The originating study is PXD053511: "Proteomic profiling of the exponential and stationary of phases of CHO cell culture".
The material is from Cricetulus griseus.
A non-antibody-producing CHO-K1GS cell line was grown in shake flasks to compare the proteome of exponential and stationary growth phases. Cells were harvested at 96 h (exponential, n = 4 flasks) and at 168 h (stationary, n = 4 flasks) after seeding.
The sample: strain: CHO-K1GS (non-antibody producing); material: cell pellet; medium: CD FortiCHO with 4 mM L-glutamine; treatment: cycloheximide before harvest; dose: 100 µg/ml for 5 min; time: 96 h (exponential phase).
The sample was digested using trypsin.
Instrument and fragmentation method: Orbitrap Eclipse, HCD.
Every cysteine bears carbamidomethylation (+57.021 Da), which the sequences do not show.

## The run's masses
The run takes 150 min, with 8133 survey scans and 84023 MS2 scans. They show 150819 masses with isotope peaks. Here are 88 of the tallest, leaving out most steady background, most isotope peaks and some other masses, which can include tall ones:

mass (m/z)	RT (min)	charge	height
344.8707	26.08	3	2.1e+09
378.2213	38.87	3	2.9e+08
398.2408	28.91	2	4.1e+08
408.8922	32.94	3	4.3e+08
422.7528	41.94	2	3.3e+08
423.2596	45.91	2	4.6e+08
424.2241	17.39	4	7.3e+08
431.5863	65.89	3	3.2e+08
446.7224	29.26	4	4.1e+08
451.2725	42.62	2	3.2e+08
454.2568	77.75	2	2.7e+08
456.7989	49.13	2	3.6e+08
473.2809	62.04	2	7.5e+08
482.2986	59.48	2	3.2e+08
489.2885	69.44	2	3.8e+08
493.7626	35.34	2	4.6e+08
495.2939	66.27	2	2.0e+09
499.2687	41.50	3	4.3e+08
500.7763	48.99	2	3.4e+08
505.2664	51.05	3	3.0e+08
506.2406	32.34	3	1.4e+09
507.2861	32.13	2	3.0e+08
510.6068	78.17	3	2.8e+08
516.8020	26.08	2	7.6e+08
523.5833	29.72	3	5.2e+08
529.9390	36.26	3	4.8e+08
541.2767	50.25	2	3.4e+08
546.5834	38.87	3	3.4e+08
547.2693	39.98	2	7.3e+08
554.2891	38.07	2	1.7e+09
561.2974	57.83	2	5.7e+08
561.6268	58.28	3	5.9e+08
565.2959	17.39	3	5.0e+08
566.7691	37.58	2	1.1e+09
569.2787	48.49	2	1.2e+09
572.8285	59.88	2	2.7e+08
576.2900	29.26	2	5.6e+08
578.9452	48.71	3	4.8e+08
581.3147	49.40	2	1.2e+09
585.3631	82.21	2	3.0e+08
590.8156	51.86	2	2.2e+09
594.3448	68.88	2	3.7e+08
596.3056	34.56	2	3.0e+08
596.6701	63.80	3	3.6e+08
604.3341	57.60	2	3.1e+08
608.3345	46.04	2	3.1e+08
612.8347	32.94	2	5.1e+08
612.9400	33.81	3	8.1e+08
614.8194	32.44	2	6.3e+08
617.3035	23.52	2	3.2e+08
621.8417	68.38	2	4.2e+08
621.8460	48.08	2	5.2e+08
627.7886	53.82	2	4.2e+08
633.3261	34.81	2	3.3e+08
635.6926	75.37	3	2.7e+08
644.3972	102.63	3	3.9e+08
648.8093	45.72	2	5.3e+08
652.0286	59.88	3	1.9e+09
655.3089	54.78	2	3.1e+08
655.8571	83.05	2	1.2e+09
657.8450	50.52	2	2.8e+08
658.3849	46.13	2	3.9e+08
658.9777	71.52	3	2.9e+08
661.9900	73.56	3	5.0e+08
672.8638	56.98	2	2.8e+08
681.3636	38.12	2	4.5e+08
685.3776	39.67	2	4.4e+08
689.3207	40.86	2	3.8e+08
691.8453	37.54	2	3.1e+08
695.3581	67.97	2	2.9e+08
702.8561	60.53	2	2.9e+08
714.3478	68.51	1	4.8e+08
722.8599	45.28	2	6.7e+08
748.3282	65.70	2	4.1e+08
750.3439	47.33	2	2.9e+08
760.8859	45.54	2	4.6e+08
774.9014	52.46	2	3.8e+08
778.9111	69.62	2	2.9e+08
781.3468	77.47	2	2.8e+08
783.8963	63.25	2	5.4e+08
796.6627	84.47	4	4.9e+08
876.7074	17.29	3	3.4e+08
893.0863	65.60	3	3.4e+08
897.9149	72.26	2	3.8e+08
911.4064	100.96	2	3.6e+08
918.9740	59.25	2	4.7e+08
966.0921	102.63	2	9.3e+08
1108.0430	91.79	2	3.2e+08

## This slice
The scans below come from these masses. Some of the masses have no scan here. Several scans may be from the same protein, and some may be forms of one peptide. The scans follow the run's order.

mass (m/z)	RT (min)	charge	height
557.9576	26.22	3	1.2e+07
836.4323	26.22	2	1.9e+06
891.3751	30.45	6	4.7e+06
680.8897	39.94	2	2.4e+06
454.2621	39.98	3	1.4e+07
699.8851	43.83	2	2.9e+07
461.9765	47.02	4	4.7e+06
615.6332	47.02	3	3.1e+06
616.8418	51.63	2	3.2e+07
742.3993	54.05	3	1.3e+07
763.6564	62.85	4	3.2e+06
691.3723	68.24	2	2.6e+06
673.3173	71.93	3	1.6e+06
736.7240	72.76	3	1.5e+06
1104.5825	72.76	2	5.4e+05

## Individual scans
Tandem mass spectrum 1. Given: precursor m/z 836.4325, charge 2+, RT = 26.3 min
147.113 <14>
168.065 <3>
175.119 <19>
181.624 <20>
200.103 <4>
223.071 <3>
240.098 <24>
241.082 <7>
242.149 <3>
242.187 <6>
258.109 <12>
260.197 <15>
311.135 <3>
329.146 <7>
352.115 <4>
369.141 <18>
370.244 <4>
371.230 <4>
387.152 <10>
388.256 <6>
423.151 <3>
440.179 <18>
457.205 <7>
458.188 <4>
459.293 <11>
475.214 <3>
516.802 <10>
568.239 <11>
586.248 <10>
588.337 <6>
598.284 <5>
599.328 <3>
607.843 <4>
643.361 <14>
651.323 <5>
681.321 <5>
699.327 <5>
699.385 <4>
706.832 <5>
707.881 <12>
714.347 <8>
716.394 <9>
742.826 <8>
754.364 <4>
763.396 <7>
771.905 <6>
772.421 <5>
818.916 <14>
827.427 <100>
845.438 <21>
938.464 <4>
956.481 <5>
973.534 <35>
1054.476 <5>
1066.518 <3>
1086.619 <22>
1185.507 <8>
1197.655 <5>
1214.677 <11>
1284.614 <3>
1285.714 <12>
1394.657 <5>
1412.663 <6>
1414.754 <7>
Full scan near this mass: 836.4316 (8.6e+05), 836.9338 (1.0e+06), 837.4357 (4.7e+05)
Plausible peptides:
1. EQEAQIKEQEAQIK 0.99
Source protein: Bone marrow stromal antigen 2 (Bst2, Q6WRU0)
Explained peaks:
147.113	y1 +K
260.197	y2 +I
388.256	y3 +Q
459.293	y4 +A
588.337	y5 +E
716.394	y6 +Q
845.438	y7 +E
973.534	y8 +K
1086.619	y9 +I
1214.677	y10 +Q
607.843	y10++
1285.714	y11 +A
643.361	y11++
1414.754	y12 +E
707.881	y12++
771.905	y13++ +Q
258.109	b2 +EQ
387.152	b3 +E
458.188	b4 +A
586.248	b5 +Q
699.327	b6 +I
827.427	b7 +K
1284.614	b11
1412.663	b12 +Q
706.832	b12++
242.187	y2-H2O
370.244	y3-H2O
371.230	y3-NH3
1197.655	y10-NH3
599.328	y10-NH3++
763.396	y13-NH3++
240.098	b2-H2O
241.082	b2-NH3
369.141	b3-H2O
440.179	b4-H2O
568.239	b5-H2O
681.321	b6-H2O
938.464	b8-H2O
1066.518	b9-H2O
598.284	b10-H2O++
1394.657	b12-H2O
200.103	internal-AQ
242.149	internal-QI
311.135	internal-QEA-H2O
329.146	internal-QEA
457.205	internal-QEAQ

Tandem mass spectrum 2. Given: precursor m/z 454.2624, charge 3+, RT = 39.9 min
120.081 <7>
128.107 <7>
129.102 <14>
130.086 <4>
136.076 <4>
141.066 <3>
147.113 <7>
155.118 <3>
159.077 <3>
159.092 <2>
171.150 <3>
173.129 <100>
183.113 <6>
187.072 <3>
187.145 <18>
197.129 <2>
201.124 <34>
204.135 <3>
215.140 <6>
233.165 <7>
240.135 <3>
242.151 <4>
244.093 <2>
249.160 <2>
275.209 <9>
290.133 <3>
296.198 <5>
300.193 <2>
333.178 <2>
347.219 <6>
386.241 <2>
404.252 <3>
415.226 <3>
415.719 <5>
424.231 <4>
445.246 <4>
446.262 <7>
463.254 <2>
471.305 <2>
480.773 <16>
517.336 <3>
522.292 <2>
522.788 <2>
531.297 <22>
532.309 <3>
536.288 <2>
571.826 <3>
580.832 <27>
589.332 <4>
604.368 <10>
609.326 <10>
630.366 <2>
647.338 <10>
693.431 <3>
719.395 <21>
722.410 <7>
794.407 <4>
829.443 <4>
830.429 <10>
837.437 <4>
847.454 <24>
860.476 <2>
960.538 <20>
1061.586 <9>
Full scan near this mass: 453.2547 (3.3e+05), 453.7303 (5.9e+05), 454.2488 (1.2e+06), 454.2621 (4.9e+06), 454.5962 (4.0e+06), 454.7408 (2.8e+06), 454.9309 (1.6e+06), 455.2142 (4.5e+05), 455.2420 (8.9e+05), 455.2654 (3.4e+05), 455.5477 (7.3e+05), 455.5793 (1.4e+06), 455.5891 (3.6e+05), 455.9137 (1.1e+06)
Plausible peptides:
1. TVVTLQDSLEKK 0.99
Source protein: Bone marrow stromal antigen 2 (Bst2, Q6WRU0)
Explained peaks:
147.113	y1 +K
275.209	y2 +K
404.252	y3 +E
517.336	y4 +L
604.368	y5 +S
719.395	y6 +D
847.454	y7 +Q
424.231	y7++
960.538	y8 +L
480.773	y8++
1061.586	y9 +T
531.297	y9++
580.832	y10++ +V
630.366	y11++ +V
201.124	b2 +TV
300.193	b3 +V
129.102	y1-H2O
130.086	y1-NH3
386.241	y3-H2O
829.443	y7-H2O
830.429	y7-NH3
415.226	y7-H2O++
415.719	y7-NH3++
522.292	y9-H2O++
522.788	y9-NH3++
571.826	y10-H2O++
183.113	b2-H2O
173.129	a2
187.145	internal-TL-CO
197.129	internal-TL-H2O
215.140	internal-TL
242.151	internal-LQ
244.093	internal-QD
Probable co-eluting peptide: ADLYLEGK (2+, m/z 454.74): b2 187.072, y2 204.135, y3 333.178, y4 446.262, y5 609.326, y6 722.410, y7 837.437

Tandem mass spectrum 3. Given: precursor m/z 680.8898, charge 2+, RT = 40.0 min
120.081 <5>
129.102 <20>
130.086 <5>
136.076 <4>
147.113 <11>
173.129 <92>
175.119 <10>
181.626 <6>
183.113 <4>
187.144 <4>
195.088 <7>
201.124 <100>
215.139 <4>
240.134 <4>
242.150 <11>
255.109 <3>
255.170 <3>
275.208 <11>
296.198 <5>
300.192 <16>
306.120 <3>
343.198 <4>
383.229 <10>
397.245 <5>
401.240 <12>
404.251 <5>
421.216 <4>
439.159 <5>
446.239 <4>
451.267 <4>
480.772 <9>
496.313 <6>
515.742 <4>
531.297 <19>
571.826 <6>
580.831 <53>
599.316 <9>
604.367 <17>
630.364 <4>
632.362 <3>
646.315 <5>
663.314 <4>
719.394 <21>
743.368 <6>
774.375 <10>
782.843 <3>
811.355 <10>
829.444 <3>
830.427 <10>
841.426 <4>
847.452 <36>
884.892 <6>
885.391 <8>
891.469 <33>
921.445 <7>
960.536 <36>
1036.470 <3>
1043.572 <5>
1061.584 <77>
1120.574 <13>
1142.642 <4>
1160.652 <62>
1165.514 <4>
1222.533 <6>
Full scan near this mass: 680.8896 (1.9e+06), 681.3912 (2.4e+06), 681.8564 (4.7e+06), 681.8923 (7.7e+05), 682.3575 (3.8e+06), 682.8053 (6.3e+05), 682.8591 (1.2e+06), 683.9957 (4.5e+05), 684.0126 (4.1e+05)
Same neutral mass as scan 2, at another charge and at about the same time. The peaks in common include scan 2's y6, y7, y8, y8++, y9, y9++, y10++ and y11++.
Plausible peptides:
1. TVVTLQDSLEKK 0.99
Source protein: Bone marrow stromal antigen 2 (Bst2, Q6WRU0)
Explained peaks:
147.113	y1 +K
275.208	y2 +K
404.251	y3 +E
604.367	y5 +SL
719.394	y6 +D
847.452	y7 +Q
960.536	y8 +L
480.772	y8++
1061.584	y9 +T
531.297	y9++
1160.652	y10 +V
580.831	y10++
630.364	y11++ +V
201.124	b2 +TV
300.192	b3 +V
401.240	b4 +T
129.102	y1-H2O
130.086	y1-NH3
829.444	y7-H2O
830.427	y7-NH3
1043.572	y9-H2O
1142.642	y10-H2O
571.826	y10-H2O++
183.113	b2-H2O
383.229	b4-H2O
496.313	b5-H2O
173.129	a2
187.144	internal-TL-CO
215.139	internal-TL
242.150	internal-LQ
343.198	internal-TLQ

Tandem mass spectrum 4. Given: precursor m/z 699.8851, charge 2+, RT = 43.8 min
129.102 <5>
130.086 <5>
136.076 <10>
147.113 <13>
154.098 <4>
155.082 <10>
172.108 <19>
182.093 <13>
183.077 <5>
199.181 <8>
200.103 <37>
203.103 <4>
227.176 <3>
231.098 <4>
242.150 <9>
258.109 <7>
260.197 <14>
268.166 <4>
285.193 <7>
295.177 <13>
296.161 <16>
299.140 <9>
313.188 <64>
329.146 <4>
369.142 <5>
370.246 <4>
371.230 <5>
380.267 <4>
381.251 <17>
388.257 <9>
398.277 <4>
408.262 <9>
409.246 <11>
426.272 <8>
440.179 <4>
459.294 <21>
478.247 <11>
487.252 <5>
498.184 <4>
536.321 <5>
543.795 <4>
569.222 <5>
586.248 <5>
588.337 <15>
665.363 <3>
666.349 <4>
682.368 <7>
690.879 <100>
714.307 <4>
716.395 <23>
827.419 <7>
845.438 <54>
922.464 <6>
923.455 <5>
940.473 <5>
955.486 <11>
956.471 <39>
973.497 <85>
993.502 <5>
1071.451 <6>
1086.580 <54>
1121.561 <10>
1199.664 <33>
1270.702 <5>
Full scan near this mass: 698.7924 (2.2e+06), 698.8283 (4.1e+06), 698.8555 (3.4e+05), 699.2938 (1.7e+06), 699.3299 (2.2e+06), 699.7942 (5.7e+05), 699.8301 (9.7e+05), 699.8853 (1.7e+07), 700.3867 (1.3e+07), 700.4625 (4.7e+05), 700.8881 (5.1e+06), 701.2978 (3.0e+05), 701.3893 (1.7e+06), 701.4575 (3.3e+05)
Plausible peptides:
1. QALIQEQEAQIK 0.99
Source protein: Bone marrow stromal antigen 2 (Bst2, Q6WRU0)
Explained peaks:
147.113	y1 +K
260.197	y2 +I
388.257	y3 +Q
459.294	y4 +A
588.337	y5 +E
716.395	y6 +Q
845.438	y7 +E
973.497	y8 +Q
487.252	y8++
1086.580	y9 +I
543.795	y9++
1199.664	y10 +L
1270.702	y11 +A
200.103	b2 +QA
313.188	b3 +L
426.272	b4 +I
940.473	b8
129.102	y1-H2O
130.086	y1-NH3
370.246	y3-H2O
371.230	y3-NH3
955.486	y8-H2O
956.471	y8-NH3
478.247	y8-H2O++
182.093	b2-H2O
183.077	b2-NH3
295.177	b3-H2O
296.161	b3-NH3
408.262	b4-H2O
409.246	b4-NH3
536.321	b5-H2O
665.363	b6-H2O
666.349	b6-NH3
922.464	b8-H2O
923.455	b8-NH3
993.502	b9-H2O
1121.561	b10-H2O
172.108	a2
285.193	a3
398.277	a4
690.879	parent-H2O++
199.181	internal-LI-CO
227.176	internal-LI
242.150	internal-IQ
258.109	internal-QE
329.146	internal-QEA

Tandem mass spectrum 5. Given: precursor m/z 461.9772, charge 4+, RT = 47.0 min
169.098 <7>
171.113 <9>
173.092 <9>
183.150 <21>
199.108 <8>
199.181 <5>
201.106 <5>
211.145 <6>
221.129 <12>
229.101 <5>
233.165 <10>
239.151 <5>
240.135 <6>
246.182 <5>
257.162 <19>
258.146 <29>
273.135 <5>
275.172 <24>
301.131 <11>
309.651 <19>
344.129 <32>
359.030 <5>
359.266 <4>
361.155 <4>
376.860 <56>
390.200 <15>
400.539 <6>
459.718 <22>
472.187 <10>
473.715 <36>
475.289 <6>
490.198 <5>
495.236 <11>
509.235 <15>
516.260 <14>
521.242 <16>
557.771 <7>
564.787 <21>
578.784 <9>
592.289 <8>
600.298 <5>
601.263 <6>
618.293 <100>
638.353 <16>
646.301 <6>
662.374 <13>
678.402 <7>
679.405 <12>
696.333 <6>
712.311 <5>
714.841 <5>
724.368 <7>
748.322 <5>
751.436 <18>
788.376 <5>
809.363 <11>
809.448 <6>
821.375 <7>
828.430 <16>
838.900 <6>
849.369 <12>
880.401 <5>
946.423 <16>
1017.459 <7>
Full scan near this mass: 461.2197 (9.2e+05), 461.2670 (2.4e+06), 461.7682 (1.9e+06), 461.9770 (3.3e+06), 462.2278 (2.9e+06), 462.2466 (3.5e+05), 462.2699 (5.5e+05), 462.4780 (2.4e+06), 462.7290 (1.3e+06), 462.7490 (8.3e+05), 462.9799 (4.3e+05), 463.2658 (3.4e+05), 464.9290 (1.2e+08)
Plausible peptides:
1. APTFYHYHPLPMDQK 0.99
Source protein: Bone marrow stromal antigen 2 (Bst2, Q6WRU0)
Explained peaks:
275.172	y2 +QK
390.200	y3 +D
521.242	y4 +M
618.293	y5 +P
309.651	y5++
828.430	y7 +PL
564.787	y9++ +YH
376.860	y9+++
714.841	y11++ +YH
788.376	y12++ +F
838.900	y13++ +T
169.098	b2 +AP
880.401	b7
1017.459	b8 +H
509.235	b8++
257.162	y2-H2O
258.146	y2-NH3
601.263	y5-NH3
171.113	internal-PT-CO
183.150	internal-PL-CO
199.108	internal-PT
201.106	internal-PM-CO
211.145	internal-PL
229.101	internal-PM
273.135	internal-YH-CO
301.131	internal-YH
344.129	internal-PMD
472.187	internal-PMDQ
646.301	internal-PTFYH
809.363	internal-PTFYHY

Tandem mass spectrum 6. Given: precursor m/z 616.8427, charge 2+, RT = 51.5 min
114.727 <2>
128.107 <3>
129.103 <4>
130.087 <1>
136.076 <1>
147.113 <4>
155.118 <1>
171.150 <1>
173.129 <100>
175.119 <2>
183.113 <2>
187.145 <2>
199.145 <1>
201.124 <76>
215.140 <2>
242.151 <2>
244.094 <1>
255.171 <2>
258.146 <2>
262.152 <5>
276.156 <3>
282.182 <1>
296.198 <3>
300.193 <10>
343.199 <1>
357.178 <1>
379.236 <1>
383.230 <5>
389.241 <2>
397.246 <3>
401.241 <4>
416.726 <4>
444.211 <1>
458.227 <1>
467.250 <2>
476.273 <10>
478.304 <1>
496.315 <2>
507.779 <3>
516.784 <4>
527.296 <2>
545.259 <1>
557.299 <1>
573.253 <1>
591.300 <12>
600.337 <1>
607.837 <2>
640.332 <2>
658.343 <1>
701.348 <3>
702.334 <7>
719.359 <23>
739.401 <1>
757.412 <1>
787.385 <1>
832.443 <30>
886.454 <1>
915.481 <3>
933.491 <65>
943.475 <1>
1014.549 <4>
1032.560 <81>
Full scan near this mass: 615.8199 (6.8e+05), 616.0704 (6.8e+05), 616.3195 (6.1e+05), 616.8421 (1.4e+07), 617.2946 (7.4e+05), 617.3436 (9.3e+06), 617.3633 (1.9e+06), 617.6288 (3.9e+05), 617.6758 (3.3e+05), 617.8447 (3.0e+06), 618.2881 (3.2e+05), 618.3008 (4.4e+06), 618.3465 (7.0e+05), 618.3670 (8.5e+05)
Compared with scan 3, this peptide measures about 128.09 Da lighter. The peaks in common include that scan's b2, b3, b4 and y1. Shifted by that mass: that scan's y3 to 276.156 (y2 here), y5 to 476.273 (y4 here), y6 to 591.300 (y5 here), y7 to 719.359 (y6 here), y8 to 832.443 (y7 here).
Plausible peptides:
1. TVVTLQDSLEK 0.99
Source protein: Bone marrow stromal antigen 2 (Bst2, Q6WRU0)
Explained peaks:
147.113	y1 +K
276.156	y2 +E
389.241	y3 +L
476.273	y4 +S
591.300	y5 +D
719.359	y6 +Q
832.443	y7 +L
416.726	y7++
933.491	y8 +T
467.250	y8++
1032.560	y9 +V
516.784	y9++
201.124	b2 +TV
300.193	b3 +V
401.241	b4 +T
757.412	b7 +LQD
129.103	y1-H2O
130.087	y1-NH3
258.146	y2-H2O
701.348	y6-H2O
702.334	y6-NH3
915.481	y8-H2O
1014.549	y9-H2O
507.779	y9-H2O++
183.113	b2-H2O
282.182	b3-H2O
383.230	b4-H2O
496.315	b5-H2O
739.401	b7-H2O
173.129	a2
607.837	parent-H2O++
171.150	internal-VV-CO
187.145	internal-TL-CO
199.145	internal-VV
215.140	internal-TL
242.151	internal-LQ
244.094	internal-QD
343.199	internal-TLQ
357.178	internal-LQD
444.211	internal-LQDS
458.227	internal-TLQD

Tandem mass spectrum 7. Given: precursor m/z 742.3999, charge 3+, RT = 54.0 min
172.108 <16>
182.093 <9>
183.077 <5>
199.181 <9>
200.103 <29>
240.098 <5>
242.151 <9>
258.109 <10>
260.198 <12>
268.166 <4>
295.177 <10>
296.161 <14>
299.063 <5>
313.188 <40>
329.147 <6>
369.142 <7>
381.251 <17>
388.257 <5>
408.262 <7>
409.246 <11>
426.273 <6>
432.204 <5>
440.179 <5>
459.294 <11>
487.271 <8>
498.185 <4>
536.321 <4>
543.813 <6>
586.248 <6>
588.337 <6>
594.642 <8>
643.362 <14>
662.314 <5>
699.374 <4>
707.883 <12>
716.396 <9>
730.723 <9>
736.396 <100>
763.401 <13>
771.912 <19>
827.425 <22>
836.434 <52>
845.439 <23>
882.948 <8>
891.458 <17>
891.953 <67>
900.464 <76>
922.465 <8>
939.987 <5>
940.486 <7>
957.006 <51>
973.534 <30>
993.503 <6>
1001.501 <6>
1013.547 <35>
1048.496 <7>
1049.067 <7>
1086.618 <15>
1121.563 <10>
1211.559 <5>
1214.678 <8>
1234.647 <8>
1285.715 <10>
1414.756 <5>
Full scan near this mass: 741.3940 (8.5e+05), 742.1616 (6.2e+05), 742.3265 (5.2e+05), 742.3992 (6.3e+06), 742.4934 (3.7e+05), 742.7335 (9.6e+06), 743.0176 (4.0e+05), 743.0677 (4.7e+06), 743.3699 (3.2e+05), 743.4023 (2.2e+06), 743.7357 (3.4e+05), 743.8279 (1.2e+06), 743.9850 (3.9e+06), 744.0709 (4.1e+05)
Compared with scan 1, this peptide measures about 553.33 Da heavier. Shared peaks include scan 1's y8, y9, y10, y11, y11++, y12, y12++ and y13++.
Plausible peptides:
1. QALIQEQEAQIKEQEAQIK 0.99
Source protein: Bone marrow stromal antigen 2 (Bst2, Q6WRU0)
Explained peaks:
260.198	y2 +IK
388.257	y3 +Q
459.294	y4 +A
588.337	y5 +E
716.396	y6 +Q
845.439	y7 +E
973.534	y8 +K
487.271	y8++
1086.618	y9 +I
543.813	y9++
1214.678	y10 +Q
1285.715	y11 +A
643.362	y11++
1414.756	y12 +E
707.883	y12++
771.912	y13++ +Q
836.434	y14++ +E
900.464	y15++ +Q
957.006	y16++ +I
1013.547	y17++ +L
1049.067	y18++ +A
200.103	b2 +QA
313.188	b3 +L
426.273	b4 +I
699.374	y6-NH3
827.425	y7-H2O
763.401	y13-NH3++
891.458	y15-H2O++
891.953	y15-NH3++
182.093	b2-H2O
183.077	b2-NH3
295.177	b3-H2O
296.161	b3-NH3
408.262	b4-H2O
409.246	b4-NH3
536.321	b5-H2O
922.465	b8-H2O
993.503	b9-H2O
1121.563	b10-H2O
1234.647	b11-H2O
172.108	a2
736.396	parent-H2O+++
240.098	internal-QE-H2O
242.151	internal-IQ
258.109	internal-QE
329.147	internal-QEA

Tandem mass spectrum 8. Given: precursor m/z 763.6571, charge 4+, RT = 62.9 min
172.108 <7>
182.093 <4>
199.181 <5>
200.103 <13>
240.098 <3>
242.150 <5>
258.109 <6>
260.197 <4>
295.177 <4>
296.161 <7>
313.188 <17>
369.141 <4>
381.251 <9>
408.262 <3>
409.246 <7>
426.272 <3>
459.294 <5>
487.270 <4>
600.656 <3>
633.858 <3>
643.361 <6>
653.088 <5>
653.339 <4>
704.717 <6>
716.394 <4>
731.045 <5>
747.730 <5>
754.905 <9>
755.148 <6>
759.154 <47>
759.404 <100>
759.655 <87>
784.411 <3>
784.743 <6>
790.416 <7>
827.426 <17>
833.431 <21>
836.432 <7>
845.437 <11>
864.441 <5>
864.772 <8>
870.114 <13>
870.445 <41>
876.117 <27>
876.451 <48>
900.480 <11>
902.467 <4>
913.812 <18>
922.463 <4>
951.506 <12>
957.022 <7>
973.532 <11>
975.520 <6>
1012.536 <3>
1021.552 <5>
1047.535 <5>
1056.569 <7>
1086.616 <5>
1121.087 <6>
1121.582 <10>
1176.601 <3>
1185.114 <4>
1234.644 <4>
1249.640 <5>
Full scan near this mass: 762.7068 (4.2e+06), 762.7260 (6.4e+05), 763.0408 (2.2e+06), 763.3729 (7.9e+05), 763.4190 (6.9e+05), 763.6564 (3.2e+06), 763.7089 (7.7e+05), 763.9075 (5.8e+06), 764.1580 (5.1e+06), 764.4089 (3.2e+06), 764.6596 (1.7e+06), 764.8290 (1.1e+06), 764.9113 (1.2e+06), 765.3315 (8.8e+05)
Relative to scan 7, the neutral mass is about 826.42 Da heavier. Recurring here: scan 7's y4, y6, y7, y8, y8++, y9, y11++ and y14++. Moved by the same mass, divided by the ion's charge: scan 7's y9++ to 957.022 (y16++ here), y12++ to 1121.087 (y19++ here), y13++ to 1185.114 (y20++ here).
Plausible peptides:
1. QALIQEQEAQIKEQEAQIKEQEAQIK 0.99
Source protein: Bone marrow stromal antigen 2 (Bst2, Q6WRU0)
Explained peaks:
260.197	y2 +IK
459.294	y4 +AQ
716.394	y6 +QE
845.437	y7 +E
973.532	y8 +K
487.270	y8++
1086.616	y9 +I
643.361	y11++ +AQ
836.432	y14++ +EQE
900.480	y15++ +K
600.656	y15+++
957.022	y16++ +I
1056.569	y18++ +AQ
704.717	y18+++
1121.087	y19++ +E
747.730	y19+++
1185.114	y20++ +Q
790.416	y20+++
1249.640	y21++ +E
833.431	y21+++
876.117	y22+++ +Q
913.812	y23+++ +I
951.506	y24+++ +L
200.103	b2 +QA
313.188	b3 +L
426.272	b4 +I
827.426	y7-H2O
1012.536	y17-NH3++
1176.601	y20-NH3++
182.093	b2-H2O
295.177	b3-H2O
296.161	b3-NH3
408.262	b4-H2O
409.246	b4-NH3
922.463	b8-H2O
1234.644	b11-H2O
172.108	a2
759.154	parent-H2O++++
759.404	parent-NH3++++
240.098	internal-QE-H2O
242.150	internal-IQ
258.109	internal-QE
759.655	parent-NH3++++ isotope
876.451	y22+++ isotope
1121.582	y19++ isotope

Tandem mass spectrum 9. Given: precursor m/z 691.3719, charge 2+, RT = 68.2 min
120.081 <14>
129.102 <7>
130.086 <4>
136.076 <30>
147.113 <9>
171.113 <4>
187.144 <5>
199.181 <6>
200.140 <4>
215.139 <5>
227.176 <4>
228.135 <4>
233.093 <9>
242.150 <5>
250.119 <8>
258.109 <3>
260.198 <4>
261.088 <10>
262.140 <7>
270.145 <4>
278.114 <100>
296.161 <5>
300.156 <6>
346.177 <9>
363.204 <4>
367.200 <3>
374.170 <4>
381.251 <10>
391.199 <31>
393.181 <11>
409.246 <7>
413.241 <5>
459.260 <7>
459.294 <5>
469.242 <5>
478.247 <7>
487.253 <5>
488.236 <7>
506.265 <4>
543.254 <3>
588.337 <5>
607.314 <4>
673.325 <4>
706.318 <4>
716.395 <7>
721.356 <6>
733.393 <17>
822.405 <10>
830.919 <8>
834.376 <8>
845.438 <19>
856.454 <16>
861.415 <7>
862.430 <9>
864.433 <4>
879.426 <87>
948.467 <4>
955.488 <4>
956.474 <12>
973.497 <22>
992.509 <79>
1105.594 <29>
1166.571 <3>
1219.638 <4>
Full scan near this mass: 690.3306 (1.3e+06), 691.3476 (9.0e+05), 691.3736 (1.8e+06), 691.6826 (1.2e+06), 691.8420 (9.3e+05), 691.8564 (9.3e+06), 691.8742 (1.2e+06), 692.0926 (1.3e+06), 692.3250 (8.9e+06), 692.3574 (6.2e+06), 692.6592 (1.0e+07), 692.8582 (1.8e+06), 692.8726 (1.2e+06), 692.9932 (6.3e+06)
Against scan 4, this peptide measures about 17.03 Da lighter. Shared peaks include that scan's y1, y2, y4, y5, y6, y7, y8 and y8++. Moved by the same mass: that scan's b3 to 296.161, b4 to 409.246.
Plausible peptides:
1. [Gln->pyro-Glu]-QALIQEQEAQIK 0.99
Source protein: Bone marrow stromal antigen 2 (Bst2, Q6WRU0)
Explained peaks:
147.113	y1 +K
260.198	y2 +I
459.294	y4 +AQ
588.337	y5 +E
716.395	y6 +Q
845.438	y7 +E
973.497	y8 +Q
487.253	y8++
296.161	b3 +[Gln->pyro-Glu]-QAL
409.246	b4 +I
129.102	y1-H2O
130.086	y1-NH3
955.488	y8-H2O
956.474	y8-NH3
478.247	y8-H2O++
381.251	a4
Probable co-eluting peptide: YNILGTNTIMDK (2+, m/z 691.86): y2 262.140, b2 278.114, b3 391.199, y3 393.181, y4 506.265, y5 607.314, y6 721.356, y7 822.405, y8 879.426, y9 992.509, y10 1105.594, y11 1219.638

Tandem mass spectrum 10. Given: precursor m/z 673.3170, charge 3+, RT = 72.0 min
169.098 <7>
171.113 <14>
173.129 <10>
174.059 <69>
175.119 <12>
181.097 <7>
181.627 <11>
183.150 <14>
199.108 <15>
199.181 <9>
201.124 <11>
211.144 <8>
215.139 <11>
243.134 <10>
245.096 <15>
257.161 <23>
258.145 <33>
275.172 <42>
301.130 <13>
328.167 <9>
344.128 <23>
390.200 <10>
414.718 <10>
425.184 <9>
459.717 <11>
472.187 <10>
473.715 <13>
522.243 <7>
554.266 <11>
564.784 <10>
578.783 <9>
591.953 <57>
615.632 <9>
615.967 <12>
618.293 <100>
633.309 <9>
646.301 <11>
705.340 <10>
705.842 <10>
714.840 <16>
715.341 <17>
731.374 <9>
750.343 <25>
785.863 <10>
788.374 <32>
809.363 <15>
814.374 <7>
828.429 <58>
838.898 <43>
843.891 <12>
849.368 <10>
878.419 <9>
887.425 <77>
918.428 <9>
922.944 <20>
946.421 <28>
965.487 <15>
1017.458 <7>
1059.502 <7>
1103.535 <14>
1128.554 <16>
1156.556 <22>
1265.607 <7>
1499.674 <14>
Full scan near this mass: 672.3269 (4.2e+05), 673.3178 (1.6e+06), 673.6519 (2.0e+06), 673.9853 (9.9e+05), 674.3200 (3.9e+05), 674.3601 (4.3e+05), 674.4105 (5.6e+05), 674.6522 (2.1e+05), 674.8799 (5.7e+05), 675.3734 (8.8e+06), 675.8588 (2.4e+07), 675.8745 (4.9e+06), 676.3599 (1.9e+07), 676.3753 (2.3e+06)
Against scan 5, the neutral mass is about 173.05 Da heavier. The peaks in common include scan 5's y2, y3, y5, y7, y9++, y11++, y12++ and y13++.
Plausible peptides:
1. [Acetyl]-MAPTFYHYHPLPMDQK 0.99
Source protein: Bone marrow stromal antigen 2 (Bst2, Q6WRU0)
Explained peaks:
275.172	y2 +QK
390.200	y3 +D
618.293	y5 +PM
731.374	y6 +L
828.429	y7 +P
414.718	y7++
965.487	y8 +H
1128.554	y9 +Y
564.784	y9++
1265.607	y10 +H
633.309	y10++
714.840	y11++ +Y
788.374	y12++ +F
838.898	y13++ +T
887.425	y14++ +P
591.953	y14+++
922.944	y15++ +A
615.632	y15+++
174.059	b1 +[Acetyl]-M
245.096	b2 +A
257.161	y2-H2O
258.145	y2-NH3
705.842	y11-H2O++
878.419	y14-H2O++
425.184	b4-H2O
169.098	internal-AP
171.113	internal-PT-CO
181.097	internal-PT-H2O
183.150	internal-PL-CO
199.108	internal-PT
211.144	internal-PL
301.130	internal-YH
344.128	internal-PMD
472.187	internal-PMDQ
554.266	internal-PLPMD
646.301	internal-PTFYH
809.363	internal-PTFYHY
615.967	y15+++ isotope
715.341	y11++ isotope

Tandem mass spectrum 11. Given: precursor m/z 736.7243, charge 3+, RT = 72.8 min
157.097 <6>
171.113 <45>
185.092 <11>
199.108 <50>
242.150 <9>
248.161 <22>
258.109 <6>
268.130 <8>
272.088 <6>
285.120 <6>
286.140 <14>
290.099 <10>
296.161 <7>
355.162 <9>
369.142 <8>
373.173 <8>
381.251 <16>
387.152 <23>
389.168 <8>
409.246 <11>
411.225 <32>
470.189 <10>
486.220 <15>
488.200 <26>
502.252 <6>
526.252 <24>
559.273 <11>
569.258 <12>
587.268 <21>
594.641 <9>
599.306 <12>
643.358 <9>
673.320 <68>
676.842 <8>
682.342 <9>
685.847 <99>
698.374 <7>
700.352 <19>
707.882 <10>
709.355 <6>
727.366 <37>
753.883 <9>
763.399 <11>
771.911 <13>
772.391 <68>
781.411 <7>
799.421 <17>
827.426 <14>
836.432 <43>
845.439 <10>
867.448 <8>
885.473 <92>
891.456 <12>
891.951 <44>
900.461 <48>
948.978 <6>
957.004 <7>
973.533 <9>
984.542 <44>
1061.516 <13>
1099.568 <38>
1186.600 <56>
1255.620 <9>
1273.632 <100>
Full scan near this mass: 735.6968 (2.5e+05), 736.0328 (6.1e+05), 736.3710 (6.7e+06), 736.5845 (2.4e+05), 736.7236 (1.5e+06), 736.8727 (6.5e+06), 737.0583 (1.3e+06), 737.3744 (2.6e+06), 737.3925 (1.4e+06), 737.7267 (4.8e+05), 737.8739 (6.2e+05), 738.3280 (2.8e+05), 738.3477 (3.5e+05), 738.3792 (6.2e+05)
Compared with scan 7, the neutral mass is about 17.03 Da lighter. Recurring here: scan 7's y7, y8, y11++, y12++, y13++, y14++, y15++ and y16++. Moved by the same mass: scan 7's b3 to 296.161, b4 to 409.246.
Plausible peptides:
1. [Gln->pyro-Glu]-QALIQEQEAQIKEQEAQIK 0.90
Source protein: Bone marrow stromal antigen 2 (Bst2, Q6WRU0)
Explained peaks:
845.439	y7
973.533	y8 +K
643.358	y11++ +AQI
707.882	y12++ +E
771.911	y13++ +Q
836.432	y14++ +E
900.461	y15++ +Q
957.004	y16++ +I
296.161	b3 +[Gln->pyro-Glu]-QAL
409.246	b4 +I
827.426	y7-H2O
763.399	y13-NH3++
891.456	y15-H2O++
891.951	y15-NH3++
381.251	a4
Probable co-eluting peptide: TPSSDVLVFDYTK (2+, m/z 736.37): b2 199.108, y2 248.161, b3 286.140, b4 373.173, y3 411.225, b5 488.200, y4 526.252, b6 587.268, y5 673.320, b7 700.352, y6 772.391, b8 799.421, y7 885.473, y8 984.542, b10 1061.516, y9 1099.568, y10 1186.600, y11 1273.632

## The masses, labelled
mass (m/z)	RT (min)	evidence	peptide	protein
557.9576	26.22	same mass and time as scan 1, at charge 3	EQEAQIKEQEAQIK	Bst2
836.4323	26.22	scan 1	EQEAQIKEQEAQIK	Bst2
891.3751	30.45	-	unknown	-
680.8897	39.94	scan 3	TVVTLQDSLEKK	Bst2
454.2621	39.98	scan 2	TVVTLQDSLEKK	Bst2
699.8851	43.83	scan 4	QALIQEQEAQIK	Bst2
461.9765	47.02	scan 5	APTFYHYHPLPMDQK	Bst2
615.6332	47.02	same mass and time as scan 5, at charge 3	APTFYHYHPLPMDQK	Bst2
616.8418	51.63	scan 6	TVVTLQDSLEK	Bst2
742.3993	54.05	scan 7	QALIQEQEAQIKEQEAQIK	Bst2
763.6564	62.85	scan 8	QALIQEQEAQIKEQEAQIKEQEAQIK	Bst2
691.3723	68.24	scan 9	[Gln->pyro-Glu]-QALIQEQEAQIK	Bst2
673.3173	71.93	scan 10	[Acetyl]-MAPTFYHYHPLPMDQK	Bst2
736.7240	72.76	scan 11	[Gln->pyro-Glu]-QALIQEQEAQIKEQEAQIK	Bst2
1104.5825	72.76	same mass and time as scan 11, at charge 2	[Gln->pyro-Glu]-QALIQEQEAQIKEQEAQIK	Bst2

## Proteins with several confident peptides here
- Scans 1, 2, 3, 4, 5, 6, 7, 8, 9, 10 and 11: 8 peptides of Bone marrow stromal antigen 2 (Bst2, Q6WRU0). These scans cover residues 1-16, 95-106 and 114-139 of its 203 residues.